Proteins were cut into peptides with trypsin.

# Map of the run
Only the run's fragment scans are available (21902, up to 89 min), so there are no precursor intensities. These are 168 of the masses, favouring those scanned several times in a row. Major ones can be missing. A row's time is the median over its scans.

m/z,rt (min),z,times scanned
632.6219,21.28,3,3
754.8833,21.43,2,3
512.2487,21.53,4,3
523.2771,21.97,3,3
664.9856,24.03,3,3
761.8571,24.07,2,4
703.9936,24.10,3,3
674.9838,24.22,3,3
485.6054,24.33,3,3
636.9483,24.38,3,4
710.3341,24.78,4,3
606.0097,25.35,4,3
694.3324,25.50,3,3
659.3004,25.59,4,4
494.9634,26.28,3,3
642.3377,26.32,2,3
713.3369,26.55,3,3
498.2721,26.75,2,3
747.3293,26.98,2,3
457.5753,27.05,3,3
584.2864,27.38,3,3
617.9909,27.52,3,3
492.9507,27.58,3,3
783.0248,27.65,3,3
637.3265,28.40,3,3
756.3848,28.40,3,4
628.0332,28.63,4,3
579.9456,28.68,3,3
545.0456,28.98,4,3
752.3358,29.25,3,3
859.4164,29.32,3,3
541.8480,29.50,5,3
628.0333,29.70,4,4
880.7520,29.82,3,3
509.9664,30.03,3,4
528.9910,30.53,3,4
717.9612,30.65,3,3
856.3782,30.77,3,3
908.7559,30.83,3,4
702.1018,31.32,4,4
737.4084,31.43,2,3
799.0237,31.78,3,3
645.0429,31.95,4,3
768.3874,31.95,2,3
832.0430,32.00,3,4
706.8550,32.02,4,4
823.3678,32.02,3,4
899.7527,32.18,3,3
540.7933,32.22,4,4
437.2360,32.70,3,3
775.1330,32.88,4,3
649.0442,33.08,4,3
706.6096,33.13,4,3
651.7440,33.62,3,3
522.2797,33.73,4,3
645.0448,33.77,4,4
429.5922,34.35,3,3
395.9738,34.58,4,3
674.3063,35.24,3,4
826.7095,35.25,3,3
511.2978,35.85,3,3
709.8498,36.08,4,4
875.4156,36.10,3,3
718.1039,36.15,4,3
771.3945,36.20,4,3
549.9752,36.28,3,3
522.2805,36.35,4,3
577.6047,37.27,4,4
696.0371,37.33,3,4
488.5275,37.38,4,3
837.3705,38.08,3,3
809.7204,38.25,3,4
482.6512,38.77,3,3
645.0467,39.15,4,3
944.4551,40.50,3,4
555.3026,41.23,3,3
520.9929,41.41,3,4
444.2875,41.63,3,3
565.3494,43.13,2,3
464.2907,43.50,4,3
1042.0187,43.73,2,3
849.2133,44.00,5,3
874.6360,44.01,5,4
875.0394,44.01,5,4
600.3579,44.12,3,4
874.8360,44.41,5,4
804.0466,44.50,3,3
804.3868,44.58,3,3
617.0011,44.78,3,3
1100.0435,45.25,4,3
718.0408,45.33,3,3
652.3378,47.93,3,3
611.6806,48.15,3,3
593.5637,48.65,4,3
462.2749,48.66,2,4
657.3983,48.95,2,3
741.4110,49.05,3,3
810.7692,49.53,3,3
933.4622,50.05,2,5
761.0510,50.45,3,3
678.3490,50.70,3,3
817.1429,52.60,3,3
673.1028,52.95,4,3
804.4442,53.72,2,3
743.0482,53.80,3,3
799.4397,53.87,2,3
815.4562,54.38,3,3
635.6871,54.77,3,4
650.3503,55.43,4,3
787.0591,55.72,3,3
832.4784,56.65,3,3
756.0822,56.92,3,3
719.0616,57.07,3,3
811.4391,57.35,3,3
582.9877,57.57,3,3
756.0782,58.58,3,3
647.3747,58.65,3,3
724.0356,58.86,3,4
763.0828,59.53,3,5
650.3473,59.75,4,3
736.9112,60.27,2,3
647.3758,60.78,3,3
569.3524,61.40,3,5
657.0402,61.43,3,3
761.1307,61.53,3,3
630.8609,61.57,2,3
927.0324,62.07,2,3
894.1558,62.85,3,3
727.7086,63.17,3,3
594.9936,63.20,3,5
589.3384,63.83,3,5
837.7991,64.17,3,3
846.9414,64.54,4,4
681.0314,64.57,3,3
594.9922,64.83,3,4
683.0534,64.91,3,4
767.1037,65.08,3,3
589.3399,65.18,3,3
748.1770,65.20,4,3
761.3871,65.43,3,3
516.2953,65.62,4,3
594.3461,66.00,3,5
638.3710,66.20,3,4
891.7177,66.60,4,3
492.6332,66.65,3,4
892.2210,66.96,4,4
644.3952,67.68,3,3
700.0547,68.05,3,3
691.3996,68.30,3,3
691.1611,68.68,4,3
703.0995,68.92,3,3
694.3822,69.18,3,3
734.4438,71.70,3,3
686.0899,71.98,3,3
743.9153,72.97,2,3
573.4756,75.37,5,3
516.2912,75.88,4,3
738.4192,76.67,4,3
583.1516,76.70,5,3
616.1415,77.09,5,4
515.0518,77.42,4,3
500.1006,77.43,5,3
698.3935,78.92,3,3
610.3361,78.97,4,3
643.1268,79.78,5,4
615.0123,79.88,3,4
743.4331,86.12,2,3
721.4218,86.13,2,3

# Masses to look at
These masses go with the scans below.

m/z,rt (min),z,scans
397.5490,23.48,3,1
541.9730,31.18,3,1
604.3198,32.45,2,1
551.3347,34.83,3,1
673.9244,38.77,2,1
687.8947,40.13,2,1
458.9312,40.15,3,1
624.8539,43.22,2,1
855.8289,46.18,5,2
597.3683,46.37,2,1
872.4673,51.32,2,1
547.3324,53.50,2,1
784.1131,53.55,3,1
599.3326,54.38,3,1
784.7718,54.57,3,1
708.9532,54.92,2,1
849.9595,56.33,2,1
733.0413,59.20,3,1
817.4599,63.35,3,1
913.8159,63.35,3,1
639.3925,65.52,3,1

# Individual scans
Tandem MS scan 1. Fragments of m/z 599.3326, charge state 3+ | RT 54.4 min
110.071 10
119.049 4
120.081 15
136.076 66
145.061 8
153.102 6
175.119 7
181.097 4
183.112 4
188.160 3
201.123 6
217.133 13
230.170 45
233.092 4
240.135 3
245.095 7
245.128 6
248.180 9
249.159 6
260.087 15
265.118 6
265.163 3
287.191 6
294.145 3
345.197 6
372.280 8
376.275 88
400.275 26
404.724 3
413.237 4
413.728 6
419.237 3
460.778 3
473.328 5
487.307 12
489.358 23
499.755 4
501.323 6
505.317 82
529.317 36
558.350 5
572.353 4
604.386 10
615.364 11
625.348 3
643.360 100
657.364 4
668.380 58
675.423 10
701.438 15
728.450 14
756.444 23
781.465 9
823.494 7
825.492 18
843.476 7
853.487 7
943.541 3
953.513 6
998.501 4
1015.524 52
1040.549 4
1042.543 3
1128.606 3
Candidate peptides:
- (tmt)-GLENLSGDLYEK(tmt): 0.99
Peak identities:
| m/z | ion |
|---|---|
| 136.076 | immonium Y |
| 145.061 | SG internal |
| 183.112 | LS-H2O internal |
| 201.123 | LS internal |
| 230.170 | intact tag |
| 260.087 | SGD internal |
| 287.191 | b1 |
| 372.280 | a2 |
| 376.275 | y1 |
| 400.275 | b2 |
| 487.307 | y2-H2O |
| 501.323 | a3 |
| 505.317 | y2 |
| 529.317 | b3 |
| 615.364 | a4 |
| 625.348 | b4-H2O |
| 643.360 | b4 |
| 668.380 | y3 |
| 728.450 | a5 |
| 756.444 | b5 |
| 781.465 | y4 |
| 843.476 | b6 |
| 953.513 | y6 |
| 998.501 | b8-NH3 |
| 1015.524 | b8 |
| 1040.549 | y7 |
| 1128.606 | b9 |

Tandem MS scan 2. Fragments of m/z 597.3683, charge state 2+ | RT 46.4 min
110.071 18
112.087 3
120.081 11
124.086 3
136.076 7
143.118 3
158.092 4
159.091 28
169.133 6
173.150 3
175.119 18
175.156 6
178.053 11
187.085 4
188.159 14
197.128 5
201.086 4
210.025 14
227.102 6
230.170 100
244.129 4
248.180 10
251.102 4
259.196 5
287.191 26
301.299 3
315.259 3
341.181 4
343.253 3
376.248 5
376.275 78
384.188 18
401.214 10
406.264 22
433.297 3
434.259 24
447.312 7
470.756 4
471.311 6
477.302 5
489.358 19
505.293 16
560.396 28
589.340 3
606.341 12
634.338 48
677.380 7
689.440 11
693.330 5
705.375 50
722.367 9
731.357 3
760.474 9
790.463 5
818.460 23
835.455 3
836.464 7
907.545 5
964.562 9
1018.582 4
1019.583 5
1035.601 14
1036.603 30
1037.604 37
Candidate peptides:
- (tmt)-GFAEAIK(tmt): 0.99
Peak identities:
| m/z | ion |
|---|---|
| 120.081 | immonium F |
| 201.086 | AE internal |
| 230.170 | intact tag |
| 259.196 | a1 |
| 287.191 | b1 |
| 376.275 | y1 |
| 406.264 | a2 |
| 434.259 | b2 |
| 477.302 | a3 |
| 489.358 | y2 |
| 505.293 | b3 |
| 560.396 | y3 |
| 606.341 | a4 |
| 634.338 | b4 |
| 677.380 | a5 |
| 689.440 | y4 |
| 705.375 | b5 |
| 760.474 | y5 |
| 790.463 | a6 |
| 818.460 | b6 |
| 907.545 | y6 |

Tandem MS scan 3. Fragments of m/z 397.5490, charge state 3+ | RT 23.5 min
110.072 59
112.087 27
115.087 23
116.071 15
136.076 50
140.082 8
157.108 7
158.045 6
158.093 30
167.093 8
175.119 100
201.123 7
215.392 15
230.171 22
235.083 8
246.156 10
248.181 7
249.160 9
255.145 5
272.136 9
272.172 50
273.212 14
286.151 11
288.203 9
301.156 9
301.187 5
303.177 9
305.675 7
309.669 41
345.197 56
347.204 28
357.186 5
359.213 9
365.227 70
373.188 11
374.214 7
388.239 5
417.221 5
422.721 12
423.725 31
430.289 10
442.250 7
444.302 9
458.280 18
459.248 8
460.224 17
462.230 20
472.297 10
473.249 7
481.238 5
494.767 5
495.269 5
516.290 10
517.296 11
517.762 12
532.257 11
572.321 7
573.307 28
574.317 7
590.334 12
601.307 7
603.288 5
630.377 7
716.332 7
Candidate peptides:
- (tmt)-DLDRDTAR: 0.99
Peak identities:
| m/z | ion |
|---|---|
| 112.087 | immonium R-NH3 |
| 157.108 | y1-H2O |
| 158.093 | y1-NH3 |
| 175.119 | y1 |
| 230.171 | intact tag |
| 246.156 | y2 |
| 301.156 | y5-NH3^2+ |
| 309.669 | y5^2+ |
| 345.197 | b1 |
| 347.204 | y3 |
| 422.721 | b5^2+ |
| 423.725 | y7^2+ |
| 430.289 | a2 |
| 458.280 | b2 |
| 462.230 | y4 |
| 473.249 | b6^2+ |
| 573.307 | b3 |
| 601.307 | y5-NH3 |
| 716.332 | y6-NH3 |

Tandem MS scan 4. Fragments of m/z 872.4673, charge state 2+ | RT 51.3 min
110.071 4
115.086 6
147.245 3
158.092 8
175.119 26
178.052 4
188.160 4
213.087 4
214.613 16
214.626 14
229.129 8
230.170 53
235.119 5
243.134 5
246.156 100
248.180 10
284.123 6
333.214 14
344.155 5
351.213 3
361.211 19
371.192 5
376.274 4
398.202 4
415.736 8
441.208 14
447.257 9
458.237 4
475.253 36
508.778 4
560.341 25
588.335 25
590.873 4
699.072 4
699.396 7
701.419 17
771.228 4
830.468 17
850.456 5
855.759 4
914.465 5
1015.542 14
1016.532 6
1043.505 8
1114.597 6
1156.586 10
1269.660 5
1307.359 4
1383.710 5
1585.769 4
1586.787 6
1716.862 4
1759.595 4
Candidate peptides:
- (tmt)-MNIIEANVATPDAR: 0.99
Peak identities:
| m/z | ion |
|---|---|
| 158.092 | y1-NH3 |
| 175.119 | y1 |
| 213.087 | PD internal |
| 229.129 | y2-NH3 |
| 230.170 | intact tag |
| 243.134 | IE internal |
| 246.156 | y2 |
| 284.123 | PDA internal |
| 333.214 | a1 |
| 344.155 | y3-NH3 |
| 361.211 | b1 |
| 441.208 | y4-NH3 |
| 447.257 | a2 |
| 458.237 | y4 |
| 475.253 | b2 |
| 560.341 | a3 |
| 588.335 | b3 |
| 701.419 | b4 |
| 830.468 | b5 |
| 914.465 | y9 |
| 1015.542 | b7 |
| 1043.505 | y10 |
| 1114.597 | b8 |
| 1156.586 | y11 |
| 1269.660 | y12 |
| 1383.710 | y13 |

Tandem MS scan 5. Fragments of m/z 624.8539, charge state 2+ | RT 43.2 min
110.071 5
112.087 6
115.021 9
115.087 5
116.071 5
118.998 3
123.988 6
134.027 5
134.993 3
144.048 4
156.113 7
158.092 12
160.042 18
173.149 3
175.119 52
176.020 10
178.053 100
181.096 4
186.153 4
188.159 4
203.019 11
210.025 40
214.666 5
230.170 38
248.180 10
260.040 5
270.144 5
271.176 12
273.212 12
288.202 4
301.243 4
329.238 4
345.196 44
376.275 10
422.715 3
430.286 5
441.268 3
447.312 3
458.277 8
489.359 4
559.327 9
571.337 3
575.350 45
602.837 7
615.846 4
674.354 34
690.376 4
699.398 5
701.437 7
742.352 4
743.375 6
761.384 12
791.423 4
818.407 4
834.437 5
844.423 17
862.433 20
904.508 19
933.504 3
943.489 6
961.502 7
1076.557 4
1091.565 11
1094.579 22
Candidate peptides:
- (tmt)-DLTDSTVLR: 0.99
Peak identities:
| m/z | ion |
|---|---|
| 112.087 | immonium R-NH3 |
| 158.092 | y1-NH3 |
| 175.119 | y1 |
| 230.170 | intact tag |
| 271.176 | y2-NH3 |
| 288.202 | y2 |
| 345.196 | b1 |
| 430.286 | a2 |
| 458.277 | b2 |
| 559.327 | b3 |
| 575.350 | y5 |
| 615.846 | precursor-H2O^2+ |
| 674.354 | b4 |
| 690.376 | y6 |
| 743.375 | b5-H2O |
| 761.384 | b5 |
| 791.423 | y7 |
| 834.437 | a6 |
| 844.423 | b6-H2O |
| 862.433 | b6 |
| 904.508 | y8 |
| 933.504 | a7 |
| 943.489 | b7-H2O |
| 961.502 | b7 |

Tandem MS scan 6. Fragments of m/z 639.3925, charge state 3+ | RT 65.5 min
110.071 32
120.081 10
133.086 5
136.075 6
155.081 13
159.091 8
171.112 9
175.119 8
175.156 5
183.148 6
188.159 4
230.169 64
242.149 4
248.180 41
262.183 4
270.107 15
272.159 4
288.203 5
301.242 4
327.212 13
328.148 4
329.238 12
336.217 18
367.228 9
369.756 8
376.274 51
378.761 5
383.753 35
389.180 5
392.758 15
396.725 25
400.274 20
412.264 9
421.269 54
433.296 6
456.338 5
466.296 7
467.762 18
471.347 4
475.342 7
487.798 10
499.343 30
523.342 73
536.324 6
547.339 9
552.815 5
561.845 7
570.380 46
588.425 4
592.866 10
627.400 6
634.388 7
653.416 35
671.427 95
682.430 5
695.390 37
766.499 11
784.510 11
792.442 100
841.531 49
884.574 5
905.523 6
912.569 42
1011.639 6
Candidate peptides:
- (tmt)-VAVATIGAVLPGDFK(tmt): 0.99
Peak identities:
| m/z | ion |
|---|---|
| 120.081 | immonium F |
| 155.081 | PG internal |
| 171.112 | AV internal |
| 230.169 | intact tag |
| 242.149 | AVA internal |
| 270.107 | PGD internal |
| 272.159 | VAT internal |
| 301.242 | a1 |
| 329.238 | b1 |
| 376.274 | y1 |
| 396.725 | y5^2+ |
| 400.274 | b2 |
| 471.347 | a3 |
| 499.343 | b3 |
| 523.342 | y2 |
| 570.380 | b4 |
| 653.416 | b5-H2O |
| 671.427 | b5 |
| 695.390 | y4 |
| 766.499 | b6-H2O |
| 784.510 | b6 |
| 792.442 | y5 |
| 841.531 | b7 |
| 884.574 | a8 |
| 905.523 | y6 |
| 912.569 | b8 |
| 1011.639 | b9 |

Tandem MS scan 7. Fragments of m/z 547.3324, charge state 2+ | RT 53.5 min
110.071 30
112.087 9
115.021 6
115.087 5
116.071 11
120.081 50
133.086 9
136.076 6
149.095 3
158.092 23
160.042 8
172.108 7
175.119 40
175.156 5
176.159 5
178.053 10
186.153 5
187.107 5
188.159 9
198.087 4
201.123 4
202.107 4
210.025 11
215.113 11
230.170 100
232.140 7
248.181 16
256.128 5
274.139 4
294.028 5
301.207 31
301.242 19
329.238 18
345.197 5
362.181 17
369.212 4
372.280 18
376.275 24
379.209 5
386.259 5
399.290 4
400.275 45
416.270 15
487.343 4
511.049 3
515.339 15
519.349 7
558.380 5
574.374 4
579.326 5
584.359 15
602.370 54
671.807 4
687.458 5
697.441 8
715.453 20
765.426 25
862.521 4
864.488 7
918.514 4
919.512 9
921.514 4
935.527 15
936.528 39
Candidate peptides:
- (tmt)-VSVSIFGR: 0.99
Peak identities:
| m/z | ion |
|---|---|
| 112.087 | immonium R-NH3 |
| 120.081 | immonium F |
| 158.092 | y1-NH3 |
| 175.119 | y1 |
| 187.107 | SV internal |
| 201.123 | SI internal |
| 215.113 | y2-NH3 |
| 230.170 | intact tag |
| 232.140 | y2 |
| 256.128 | SVS-H2O internal |
| 274.139 | SVS internal |
| 301.242 | a1 |
| 329.238 | b1 |
| 362.181 | y3-NH3 |
| 379.209 | y3 |
| 416.270 | b2 |
| 487.343 | a3 |
| 515.339 | b3 |
| 574.374 | a4 |
| 579.326 | y5 |
| 584.359 | b4-H2O |
| 602.370 | b4 |
| 687.458 | a5 |
| 697.441 | b5-H2O |
| 715.453 | b5 |
| 765.426 | y7 |
| 862.521 | b6 |

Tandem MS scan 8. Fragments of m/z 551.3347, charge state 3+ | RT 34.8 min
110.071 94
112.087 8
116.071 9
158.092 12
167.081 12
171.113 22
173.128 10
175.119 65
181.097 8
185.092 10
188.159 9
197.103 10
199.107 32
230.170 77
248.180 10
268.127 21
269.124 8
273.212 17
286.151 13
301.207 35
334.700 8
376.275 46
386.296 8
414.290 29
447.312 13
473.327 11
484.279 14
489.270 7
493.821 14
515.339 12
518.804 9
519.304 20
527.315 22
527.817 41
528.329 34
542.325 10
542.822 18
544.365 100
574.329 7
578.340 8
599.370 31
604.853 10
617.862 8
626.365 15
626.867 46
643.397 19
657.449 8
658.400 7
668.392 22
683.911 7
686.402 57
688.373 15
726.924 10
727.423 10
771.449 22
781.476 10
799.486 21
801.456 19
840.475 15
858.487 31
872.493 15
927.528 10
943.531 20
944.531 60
Candidate peptides:
- (tmt)-LATQQSHIPAK(tmt): 0.98
Peak identities:
| m/z | ion |
|---|---|
| 110.071 | immonium H |
| 230.170 | intact tag |
| 376.275 | y1 |
| 386.296 | a2 |
| 414.290 | b2 |
| 447.312 | y2 |
| 489.270 | b7-H2O^2+ |
| 515.339 | b3 |
| 544.365 | y3 |
| 626.365 | b4-NH3 |
| 643.397 | b4 |
| 657.449 | y4 |
| 771.449 | b5 |
| 840.475 | b6-H2O |
| 858.487 | b6 |

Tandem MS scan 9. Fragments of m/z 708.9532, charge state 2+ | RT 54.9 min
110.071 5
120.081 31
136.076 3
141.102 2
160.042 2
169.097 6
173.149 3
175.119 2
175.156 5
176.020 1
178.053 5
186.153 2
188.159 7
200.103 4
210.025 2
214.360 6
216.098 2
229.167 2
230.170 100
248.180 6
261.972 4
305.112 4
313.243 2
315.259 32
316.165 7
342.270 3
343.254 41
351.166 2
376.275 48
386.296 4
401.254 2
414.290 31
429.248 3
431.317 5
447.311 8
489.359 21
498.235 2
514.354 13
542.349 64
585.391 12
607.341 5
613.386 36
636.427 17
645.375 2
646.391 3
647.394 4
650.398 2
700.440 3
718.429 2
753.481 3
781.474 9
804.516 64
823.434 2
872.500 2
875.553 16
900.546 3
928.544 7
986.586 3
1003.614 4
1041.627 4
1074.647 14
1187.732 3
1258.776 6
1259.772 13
Candidate peptides:
- (tmt)-IAQAPAFLK(tmt): 0.99
Peak identities:
| m/z | ion |
|---|---|
| 120.081 | immonium F |
| 141.102 | AP-CO internal |
| 169.097 | AP internal |
| 200.103 | AQ internal |
| 230.170 | intact tag |
| 315.259 | a1 |
| 316.165 | PAF internal |
| 343.254 | b1 |
| 376.275 | y1 |
| 386.296 | a2 |
| 414.290 | b2 |
| 429.248 | PAFL internal |
| 489.359 | y2 |
| 514.354 | a3 |
| 542.349 | b3 |
| 585.391 | a4 |
| 613.386 | b4 |
| 636.427 | y3 |
| 700.440 | precursor-NH3^2+ |
| 753.481 | a6 |
| 781.474 | b6 |
| 804.516 | y5 |
| 875.553 | y6 |
| 900.546 | a7 |
| 928.544 | b7 |
| 986.586 | y7-NH3 |
| 1003.614 | y7 |
| 1041.627 | b8 |
| 1074.647 | y8 |

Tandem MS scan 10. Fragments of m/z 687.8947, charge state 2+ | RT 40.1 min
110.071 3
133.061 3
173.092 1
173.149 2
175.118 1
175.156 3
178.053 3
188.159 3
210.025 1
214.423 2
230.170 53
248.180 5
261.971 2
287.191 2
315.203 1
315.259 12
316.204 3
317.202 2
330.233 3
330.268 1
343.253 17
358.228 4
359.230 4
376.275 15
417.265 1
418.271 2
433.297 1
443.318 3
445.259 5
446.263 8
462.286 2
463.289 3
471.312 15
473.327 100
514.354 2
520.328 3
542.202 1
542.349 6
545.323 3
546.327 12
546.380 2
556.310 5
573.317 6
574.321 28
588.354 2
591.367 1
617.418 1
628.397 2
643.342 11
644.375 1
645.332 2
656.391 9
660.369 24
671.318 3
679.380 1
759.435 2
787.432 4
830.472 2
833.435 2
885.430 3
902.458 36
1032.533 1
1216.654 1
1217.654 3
Candidate peptides:
- (tmt)-IQANMDPK(tmt): 0.99
Peak identities:
| m/z | ion |
|---|---|
| 230.170 | intact tag |
| 315.259 | a1 |
| 343.253 | b1 |
| 376.275 | y1 |
| 443.318 | a2 |
| 471.312 | b2 |
| 473.327 | y2 |
| 514.354 | a3 |
| 542.349 | b3 |
| 588.354 | y3 |
| 628.397 | a4 |
| 656.391 | b4 |
| 679.380 | precursor-NH3^2+ |
| 759.435 | a5 |
| 787.432 | b5 |
| 833.435 | y5 |
| 885.430 | b6-NH3 |
| 902.458 | b6 |
| 1032.533 | y7 |

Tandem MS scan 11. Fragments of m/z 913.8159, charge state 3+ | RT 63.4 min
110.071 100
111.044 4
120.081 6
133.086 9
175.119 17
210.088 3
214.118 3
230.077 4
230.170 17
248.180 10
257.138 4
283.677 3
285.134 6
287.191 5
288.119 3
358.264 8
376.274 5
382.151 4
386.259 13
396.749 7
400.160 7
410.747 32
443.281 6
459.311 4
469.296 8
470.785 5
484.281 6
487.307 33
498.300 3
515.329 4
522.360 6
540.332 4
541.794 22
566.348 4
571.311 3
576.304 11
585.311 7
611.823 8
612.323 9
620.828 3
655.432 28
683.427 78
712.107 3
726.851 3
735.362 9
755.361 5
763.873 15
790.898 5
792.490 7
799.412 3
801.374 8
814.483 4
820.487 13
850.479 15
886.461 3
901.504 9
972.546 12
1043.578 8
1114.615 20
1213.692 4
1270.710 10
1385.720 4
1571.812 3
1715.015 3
Candidate peptides:
- (tmt)-GVTPVHFDSANDGVAAASEAVNLLR: 0.99
Peak identities:
| m/z | ion |
|---|---|
| 110.071 | immonium H |
| 120.081 | immonium F |
| 175.119 | y1 |
| 214.118 | VN internal |
| 230.077 | ND internal |
| 230.170 | intact tag |
| 257.138 | HF-CO internal |
| 285.134 | HF internal |
| 287.191 | b1 |
| 288.119 | ASE internal |
| 358.264 | a2 |
| 386.259 | b2 |
| 400.160 | HFD internal |
| 410.747 | b6^2+ |
| 459.311 | a3 |
| 469.296 | b3-H2O |
| 484.281 | b7^2+ |
| 487.307 | b3 |
| 498.300 | y4-NH3 |
| 515.329 | y4 |
| 541.794 | b8^2+ |
| 566.348 | b4-H2O |
| 576.304 | b9-H2O^2+ |
| 585.311 | b9^2+ |
| 611.823 | b10-H2O^2+ |
| 612.323 | b10-H2O^2+ isotope |
| 620.828 | b10^2+ |
| 655.432 | a5 |
| 683.427 | b5 |
| 726.851 | b12-NH3^2+ |
| 735.362 | b12^2+ |
| 755.361 | b13-NH3^2+ |
| 763.873 | b13^2+ |
| 792.490 | a6 |
| 814.483 | y7 |
| 820.487 | b6 |
| 901.504 | y8 |
| 972.546 | y9 |
| 1043.578 | y10 |
| 1114.615 | y11 |
| 1213.692 | y12 |
| 1270.710 | y13 |

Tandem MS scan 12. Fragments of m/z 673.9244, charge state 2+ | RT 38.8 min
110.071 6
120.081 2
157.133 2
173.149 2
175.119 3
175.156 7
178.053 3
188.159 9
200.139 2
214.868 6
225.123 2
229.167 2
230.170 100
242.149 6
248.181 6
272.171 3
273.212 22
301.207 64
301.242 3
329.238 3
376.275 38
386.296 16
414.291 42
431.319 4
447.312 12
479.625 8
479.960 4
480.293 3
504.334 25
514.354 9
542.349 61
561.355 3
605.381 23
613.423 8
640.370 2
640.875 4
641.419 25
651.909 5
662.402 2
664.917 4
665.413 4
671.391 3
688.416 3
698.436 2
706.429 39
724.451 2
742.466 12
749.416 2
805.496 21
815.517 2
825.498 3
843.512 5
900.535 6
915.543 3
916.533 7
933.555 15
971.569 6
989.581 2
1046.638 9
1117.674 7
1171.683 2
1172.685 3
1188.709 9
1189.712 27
Candidate peptides:
- (tmt)-AIQVTTGAK(tmt): 0.99
Peak identities:
| m/z | ion |
|---|---|
| 230.170 | intact tag |
| 242.149 | IQ internal |
| 273.212 | a1 |
| 301.207 | b1 |
| 376.275 | y1 |
| 386.296 | a2 |
| 414.291 | b2 |
| 447.312 | y2 |
| 504.334 | y3 |
| 514.354 | a3 |
| 542.349 | b3 |
| 605.381 | y4 |
| 613.423 | a4 |
| 641.419 | b4 |
| 664.917 | precursor-H2O^2+ |
| 665.413 | precursor-NH3^2+ |
| 688.416 | y5-H2O |
| 706.429 | y5 |
| 724.451 | b5-H2O |
| 742.466 | b5 |
| 805.496 | y6 |
| 815.517 | a6 |
| 825.498 | b6-H2O |
| 843.512 | b6 |
| 900.535 | b7 |
| 915.543 | y7-H2O |
| 916.533 | y7-NH3 |
| 933.555 | y7 |
| 971.569 | b8 |
| 1046.638 | y8 |

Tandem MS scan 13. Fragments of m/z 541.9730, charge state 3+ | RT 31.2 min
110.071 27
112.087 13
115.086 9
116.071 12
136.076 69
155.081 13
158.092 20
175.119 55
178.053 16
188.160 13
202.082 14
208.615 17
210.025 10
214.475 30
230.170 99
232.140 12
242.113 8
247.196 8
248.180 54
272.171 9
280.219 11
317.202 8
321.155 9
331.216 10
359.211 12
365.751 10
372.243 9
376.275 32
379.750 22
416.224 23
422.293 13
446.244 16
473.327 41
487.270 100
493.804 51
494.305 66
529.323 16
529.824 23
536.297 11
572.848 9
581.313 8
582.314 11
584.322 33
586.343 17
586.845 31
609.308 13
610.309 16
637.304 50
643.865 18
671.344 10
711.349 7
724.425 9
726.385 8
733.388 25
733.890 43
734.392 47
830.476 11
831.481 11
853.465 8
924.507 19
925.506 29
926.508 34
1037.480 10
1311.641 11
Candidate peptides:
- (tmt)-K(tmt)GNLDANNYR picked at isotope +1: 0.98
Peak identities:
| m/z | ion |
|---|---|
| 112.087 | immonium R-NH3 |
| 136.076 | immonium Y |
| 158.092 | y1-NH3 |
| 175.119 | y1 |
| 230.170 | intact tag |
| 321.155 | y2-NH3 |
| 379.750 | b3^2+ |
| 493.804 | b5^2+ |
| 494.305 | b5^2+ isotope |
| 529.323 | b6^2+ |
| 529.824 | b6^2+ isotope |
| 586.343 | b7^2+ |
| 586.845 | b7^2+ isotope |
| 637.304 | y5 |

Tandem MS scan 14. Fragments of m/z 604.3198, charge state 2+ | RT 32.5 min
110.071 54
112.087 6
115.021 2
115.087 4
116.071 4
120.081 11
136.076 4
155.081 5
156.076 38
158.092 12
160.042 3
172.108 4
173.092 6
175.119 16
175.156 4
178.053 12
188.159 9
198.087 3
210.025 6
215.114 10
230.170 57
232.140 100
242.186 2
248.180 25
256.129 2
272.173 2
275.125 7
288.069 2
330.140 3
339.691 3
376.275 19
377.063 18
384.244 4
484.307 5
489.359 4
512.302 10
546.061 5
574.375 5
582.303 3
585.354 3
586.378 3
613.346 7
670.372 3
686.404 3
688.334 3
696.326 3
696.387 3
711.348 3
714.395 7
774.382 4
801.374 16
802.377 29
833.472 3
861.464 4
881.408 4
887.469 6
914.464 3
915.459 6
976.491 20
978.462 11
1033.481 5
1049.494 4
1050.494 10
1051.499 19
Candidate peptides:
- (tmt)-PGQTTFDGR: 0.99
Peak identities:
| m/z | ion |
|---|---|
| 112.087 | immonium R-NH3 |
| 120.081 | immonium F |
| 158.092 | y1-NH3 |
| 175.119 | y1 |
| 215.114 | y2-NH3 |
| 230.170 | intact tag |
| 232.140 | y2 |
| 330.140 | y3-NH3 |
| 384.244 | b2 |
| 484.307 | a3 |
| 512.302 | b3 |
| 585.354 | a4 |
| 613.346 | b4 |
| 686.404 | a5 |
| 696.326 | y6 |
| 696.387 | b5-H2O |
| 714.395 | b5 |
| 833.472 | a6 |
| 861.464 | b6 |
| 881.408 | y8 |
| 976.491 | b7 |

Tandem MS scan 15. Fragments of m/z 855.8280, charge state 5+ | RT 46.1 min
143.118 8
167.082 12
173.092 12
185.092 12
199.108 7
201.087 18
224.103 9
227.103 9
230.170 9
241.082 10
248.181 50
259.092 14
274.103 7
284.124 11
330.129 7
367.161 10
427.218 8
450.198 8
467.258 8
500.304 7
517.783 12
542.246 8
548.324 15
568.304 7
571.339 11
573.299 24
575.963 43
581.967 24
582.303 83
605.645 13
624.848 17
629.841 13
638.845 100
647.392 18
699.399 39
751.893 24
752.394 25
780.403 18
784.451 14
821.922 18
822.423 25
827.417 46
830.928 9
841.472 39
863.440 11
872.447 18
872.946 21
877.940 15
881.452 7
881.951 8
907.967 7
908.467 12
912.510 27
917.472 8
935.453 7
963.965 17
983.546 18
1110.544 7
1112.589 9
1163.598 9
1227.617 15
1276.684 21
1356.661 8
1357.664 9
Candidate peptides:
- GVEFPMADLDALSPIHTPQRSVPEVDPAATM(ox)PRSQSQQR: 0.30
- GVEFPM(ox)ADLDALSPIHTPQRSVPEVDPAATMPRSQSQQR: 0.25
- (tmt)-LYVM(ox)EMSDK(tmt)PGEHELGEPEVRYVAGMHGNEALGR: 0.15
Peak identities, taking the likeliest candidate:
| m/z | ion |
|---|---|
| 863.440 | b24^3+ |
| 872.447 | y7-NH3 |

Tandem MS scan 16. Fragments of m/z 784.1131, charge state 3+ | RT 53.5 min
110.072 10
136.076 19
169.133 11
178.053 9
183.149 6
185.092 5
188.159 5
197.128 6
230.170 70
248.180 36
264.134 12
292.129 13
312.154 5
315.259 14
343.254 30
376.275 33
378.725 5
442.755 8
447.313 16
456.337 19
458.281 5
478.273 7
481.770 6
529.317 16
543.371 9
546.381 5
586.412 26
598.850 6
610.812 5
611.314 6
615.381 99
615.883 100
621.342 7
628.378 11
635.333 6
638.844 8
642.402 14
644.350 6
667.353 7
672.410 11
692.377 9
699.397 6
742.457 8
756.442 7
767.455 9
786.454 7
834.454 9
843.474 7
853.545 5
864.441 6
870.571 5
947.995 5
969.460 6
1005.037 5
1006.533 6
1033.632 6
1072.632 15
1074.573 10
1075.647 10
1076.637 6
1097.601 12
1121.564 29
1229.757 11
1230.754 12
Candidate peptides:
- (tmt)-LLSENGYDPVYGARPLK(tmt): 0.99
Peak identities:
| m/z | ion |
|---|---|
| 136.076 | immonium Y |
| 230.170 | intact tag |
| 292.129 | YGA internal |
| 312.154 | DPV internal |
| 315.259 | a1 |
| 343.254 | b1 |
| 376.275 | y1 |
| 456.337 | b2 |
| 543.371 | b3 |
| 586.412 | y3 |
| 615.381 | y9^2+ |
| 615.883 | y9^2+ isotope |
| 644.350 | PVYGAR internal |
| 672.410 | b4 |
| 786.454 | b5 |
| 843.474 | b6 |
| 853.545 | y6-NH3 |
| 870.571 | y6 |
| 947.995 | y15^2+ |
| 1006.533 | b7 |
| 1033.632 | y7 |
| 1121.564 | b8 |
| 1229.757 | y9 |
| 1230.754 | y9 isotope |

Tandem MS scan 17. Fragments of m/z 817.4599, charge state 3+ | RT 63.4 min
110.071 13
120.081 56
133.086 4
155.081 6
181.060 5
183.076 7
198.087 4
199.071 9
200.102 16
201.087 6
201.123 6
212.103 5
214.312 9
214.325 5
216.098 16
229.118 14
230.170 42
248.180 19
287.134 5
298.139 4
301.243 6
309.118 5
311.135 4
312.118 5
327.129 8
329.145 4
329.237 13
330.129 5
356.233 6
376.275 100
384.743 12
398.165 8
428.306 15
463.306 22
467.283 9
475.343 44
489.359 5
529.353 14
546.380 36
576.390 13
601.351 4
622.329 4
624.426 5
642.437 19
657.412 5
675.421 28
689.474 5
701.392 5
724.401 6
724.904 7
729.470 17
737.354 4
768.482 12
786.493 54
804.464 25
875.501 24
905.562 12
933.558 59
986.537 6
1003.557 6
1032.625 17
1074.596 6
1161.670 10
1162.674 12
Candidate peptides:
- (tmt)-VVTLSGFVESQAQAEEAVK(tmt): 0.99
Peak identities:
| m/z | ion |
|---|---|
| 120.081 | immonium F |
| 183.076 | AE-H2O internal |
| 198.087 | SQ-H2O internal |
| 200.102 | QA internal |
| 201.087 | AE internal |
| 201.123 | VT internal |
| 216.098 | SQ internal |
| 229.118 | VE internal |
| 230.170 | intact tag |
| 287.134 | SQA internal |
| 301.243 | a1 |
| 311.135 | QAE-H2O internal |
| 312.118 | AEE-H2O internal |
| 329.145 | QAE internal |
| 329.237 | b1 |
| 330.129 | AEE internal |
| 376.275 | y1 |
| 428.306 | b2 |
| 475.343 | y2 |
| 529.353 | b3 |
| 546.380 | y3 |
| 624.426 | b4-H2O |
| 642.437 | b4 |
| 657.412 | y4-H2O |
| 675.421 | y4 |
| 729.470 | b5 |
| 768.482 | b6-H2O |
| 786.493 | b6 |
| 804.464 | y5 |
| 875.501 | y6 |
| 905.562 | a7 |
| 933.558 | b7 |
| 986.537 | y7-NH3 |
| 1003.557 | y7 |
| 1032.625 | b8 |
| 1074.596 | y8 |
| 1161.670 | b9 |
| 1162.674 | b9 isotope |

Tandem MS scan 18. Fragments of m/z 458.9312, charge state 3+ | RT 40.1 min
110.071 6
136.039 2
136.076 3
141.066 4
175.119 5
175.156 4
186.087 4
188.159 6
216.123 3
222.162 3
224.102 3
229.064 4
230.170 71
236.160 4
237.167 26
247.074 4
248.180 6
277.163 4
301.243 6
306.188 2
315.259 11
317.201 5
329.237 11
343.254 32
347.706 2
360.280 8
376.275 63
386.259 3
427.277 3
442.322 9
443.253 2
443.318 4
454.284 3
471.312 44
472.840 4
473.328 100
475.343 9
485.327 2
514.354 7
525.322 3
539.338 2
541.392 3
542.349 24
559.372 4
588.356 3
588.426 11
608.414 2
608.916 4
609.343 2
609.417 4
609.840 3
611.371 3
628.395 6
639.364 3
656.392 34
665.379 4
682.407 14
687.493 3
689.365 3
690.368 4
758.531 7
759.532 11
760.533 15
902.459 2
The same neutral mass as scan 10, at another charge and at about the same time. Shared peaks include that scan's b1, b2, b3, b4, b6, y1, y2 and y3.
Candidate peptides:
- (tmt)-IQANMDPK(tmt): 0.99
Peak identities:
| m/z | ion |
|---|---|
| 186.087 | AN internal |
| 230.170 | intact tag |
| 237.167 | y2^2+ |
| 247.074 | MD internal |
| 315.259 | a1 |
| 343.254 | b1 |
| 376.275 | y1 |
| 443.318 | a2 |
| 454.284 | b2-NH3 |
| 471.312 | b2 |
| 473.328 | y2 |
| 514.354 | a3 |
| 525.322 | b3-NH3 |
| 542.349 | b3 |
| 588.356 | y3 |
| 628.395 | a4 |
| 639.364 | b4-NH3 |
| 656.392 | b4 |
| 902.459 | b6 |

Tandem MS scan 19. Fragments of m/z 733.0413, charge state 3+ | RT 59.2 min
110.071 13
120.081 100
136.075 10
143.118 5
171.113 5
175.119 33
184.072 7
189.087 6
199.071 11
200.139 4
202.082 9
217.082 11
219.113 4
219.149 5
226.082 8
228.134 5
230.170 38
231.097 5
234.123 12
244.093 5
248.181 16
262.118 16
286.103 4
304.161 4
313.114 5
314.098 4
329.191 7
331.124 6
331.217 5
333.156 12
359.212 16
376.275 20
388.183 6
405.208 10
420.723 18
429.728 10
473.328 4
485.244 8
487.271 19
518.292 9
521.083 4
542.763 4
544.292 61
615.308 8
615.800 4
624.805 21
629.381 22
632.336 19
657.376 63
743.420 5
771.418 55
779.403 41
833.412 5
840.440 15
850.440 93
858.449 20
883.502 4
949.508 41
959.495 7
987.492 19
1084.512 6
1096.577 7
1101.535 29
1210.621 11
Candidate peptides:
- (tmt)-EQGLNSENFVAFNLTER: 0.99
Peak identities:
| m/z | ion |
|---|---|
| 120.081 | immonium F |
| 143.118 | GL-CO internal |
| 171.113 | GL internal |
| 175.119 | y1 |
| 184.072 | NS-H2O internal |
| 189.087 | SE-CO internal |
| 199.071 | SE-H2O internal |
| 200.139 | LN-CO internal |
| 202.082 | NS internal |
| 217.082 | SE internal |
| 219.113 | AF internal |
| 226.082 | EN-H2O internal |
| 228.134 | LN internal |
| 230.170 | intact tag |
| 231.097 | TE internal |
| 234.123 | NF-CO internal |
| 244.093 | EN internal |
| 262.118 | NF internal |
| 304.161 | y2 |
| 313.114 | NSE-H2O internal |
| 331.124 | NSE internal |
| 331.217 | a1 |
| 333.156 | AFN internal |
| 359.212 | b1 |
| 388.183 | y3-NH3 |
| 405.208 | y3 |
| 487.271 | b2 |
| 518.292 | y4 |
| 544.292 | b3 |
| 615.308 | y5-NH3 |
| 629.381 | a4 |
| 632.336 | y5 |
| 657.376 | b4 |
| 743.420 | a5 |
| 771.418 | b5 |
| 779.403 | y6 |
| 833.412 | y7-NH3 |
| 840.440 | b6-H2O |
| 850.440 | y7 |
| 858.449 | b6 |
| 949.508 | y8 |
| 959.495 | a7 |
| 987.492 | b7 |
| 1084.512 | b8-NH3 |
| 1096.577 | y9 |
| 1101.535 | b8 |
| 1210.621 | y10 |

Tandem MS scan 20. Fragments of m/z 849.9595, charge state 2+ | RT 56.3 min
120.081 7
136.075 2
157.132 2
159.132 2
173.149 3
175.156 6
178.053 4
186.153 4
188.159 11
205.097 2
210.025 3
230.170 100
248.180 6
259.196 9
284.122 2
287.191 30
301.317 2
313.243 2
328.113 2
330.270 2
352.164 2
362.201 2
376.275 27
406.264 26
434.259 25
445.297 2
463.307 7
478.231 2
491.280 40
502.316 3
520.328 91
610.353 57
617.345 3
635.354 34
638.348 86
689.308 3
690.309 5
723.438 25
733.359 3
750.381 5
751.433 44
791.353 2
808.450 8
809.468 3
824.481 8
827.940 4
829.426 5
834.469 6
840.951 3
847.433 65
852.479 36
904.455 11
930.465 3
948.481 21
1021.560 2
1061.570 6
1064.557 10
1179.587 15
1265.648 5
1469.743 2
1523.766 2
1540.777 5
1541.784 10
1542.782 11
Candidate peptides:
- (tmt)-GFGFITPDDGSK(tmt): 0.99
Peak identities:
| m/z | ion |
|---|---|
| 120.081 | immonium F |
| 205.097 | FG internal |
| 230.170 | intact tag |
| 259.196 | a1 |
| 287.191 | b1 |
| 328.113 | PDD internal |
| 352.164 | FGF internal |
| 376.275 | y1 |
| 406.264 | a2 |
| 434.259 | b2 |
| 445.297 | y2-H2O |
| 463.307 | y2 |
| 491.280 | b3 |
| 502.316 | y3-H2O |
| 520.328 | y3 |
| 610.353 | a4 |
| 617.345 | y4-H2O |
| 635.354 | y4 |
| 638.348 | b4 |
| 723.438 | a5 |
| 733.359 | y5-NH3 |
| 750.381 | y5 |
| 751.433 | b5 |
| 824.481 | a6 |
| 829.426 | y6-H2O |
| 834.469 | b6-H2O |
| 840.951 | precursor-H2O^2+ |
| 847.433 | y6 |
| 852.479 | b6 |
| 930.465 | y7-H2O |
| 948.481 | y7 |
| 1061.570 | y8 |
| 1064.557 | b8 |
| 1179.587 | b9 |
| 1265.648 | y10 |

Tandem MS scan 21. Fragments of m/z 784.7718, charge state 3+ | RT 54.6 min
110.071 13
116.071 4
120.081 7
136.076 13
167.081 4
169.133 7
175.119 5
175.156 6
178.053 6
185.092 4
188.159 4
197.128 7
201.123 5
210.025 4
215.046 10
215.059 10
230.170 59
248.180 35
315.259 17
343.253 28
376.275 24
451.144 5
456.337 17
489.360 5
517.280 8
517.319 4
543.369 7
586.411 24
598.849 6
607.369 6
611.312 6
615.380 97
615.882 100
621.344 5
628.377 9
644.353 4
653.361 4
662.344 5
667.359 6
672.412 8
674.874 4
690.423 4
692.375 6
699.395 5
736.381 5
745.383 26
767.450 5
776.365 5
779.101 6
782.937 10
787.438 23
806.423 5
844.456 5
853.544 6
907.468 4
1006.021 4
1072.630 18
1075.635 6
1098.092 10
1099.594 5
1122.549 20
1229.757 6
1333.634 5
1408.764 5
Candidate peptides:
- (tmt)-LLSEN(deam)GYDPVYGARPLK(tmt) picked at isotope +1: 0.90
Peak identities:
| m/z | ion |
|---|---|
| 136.076 | immonium Y |
| 230.170 | intact tag |
| 315.259 | a1 |
| 343.253 | b1 |
| 376.275 | y1 |
| 451.144 | N(deam)GYD internal |
| 456.337 | b2 |
| 489.360 | y2 |
| 517.319 | y7^2+ |
| 543.369 | b3 |
| 586.411 | y3 |
| 615.380 | y9^2+ |
| 615.882 | y9^2+ isotope |
| 644.353 | PVYGAR internal |
| 672.412 | b4 |
| 782.937 | y12^2+ |
| 787.438 | b5 |
| 844.456 | b6 |
| 853.544 | y6-NH3 |
| 1122.549 | b8 |
| 1229.757 | y9 |

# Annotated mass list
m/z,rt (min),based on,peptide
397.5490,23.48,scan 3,(tmt)-DLDRDTAR
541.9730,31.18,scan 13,(tmt)-K(tmt)GNLDANNYR picked at isotope +1
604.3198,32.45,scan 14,(tmt)-PGQTTFDGR
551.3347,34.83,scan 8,(tmt)-LATQQSHIPAK(tmt)
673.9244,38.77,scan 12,(tmt)-AIQVTTGAK(tmt)
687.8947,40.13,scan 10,(tmt)-IQANMDPK(tmt)
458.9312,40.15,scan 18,(tmt)-IQANMDPK(tmt)
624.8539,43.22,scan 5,(tmt)-DLTDSTVLR
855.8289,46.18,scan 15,GVEFPMADLDALSPIHTPQRSVPEVDPAATM(ox)PRSQSQQR (only a guess)
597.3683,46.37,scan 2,(tmt)-GFAEAIK(tmt)
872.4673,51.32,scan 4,(tmt)-MNIIEANVATPDAR
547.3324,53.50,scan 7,(tmt)-VSVSIFGR
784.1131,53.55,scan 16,(tmt)-LLSENGYDPVYGARPLK(tmt)
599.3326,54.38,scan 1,(tmt)-GLENLSGDLYEK(tmt)
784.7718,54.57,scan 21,(tmt)-LLSEN(deam)GYDPVYGARPLK(tmt) picked at isotope +1
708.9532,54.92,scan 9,(tmt)-IAQAPAFLK(tmt)
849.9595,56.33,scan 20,(tmt)-GFGFITPDDGSK(tmt)
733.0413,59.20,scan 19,(tmt)-EQGLNSENFVAFNLTER
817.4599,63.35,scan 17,(tmt)-VVTLSGFVESQAQAEEAVK(tmt)
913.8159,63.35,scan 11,(tmt)-GVTPVHFDSANDGVAAASEAVNLLR
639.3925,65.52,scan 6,(tmt)-VAVATIGAVLPGDFK(tmt)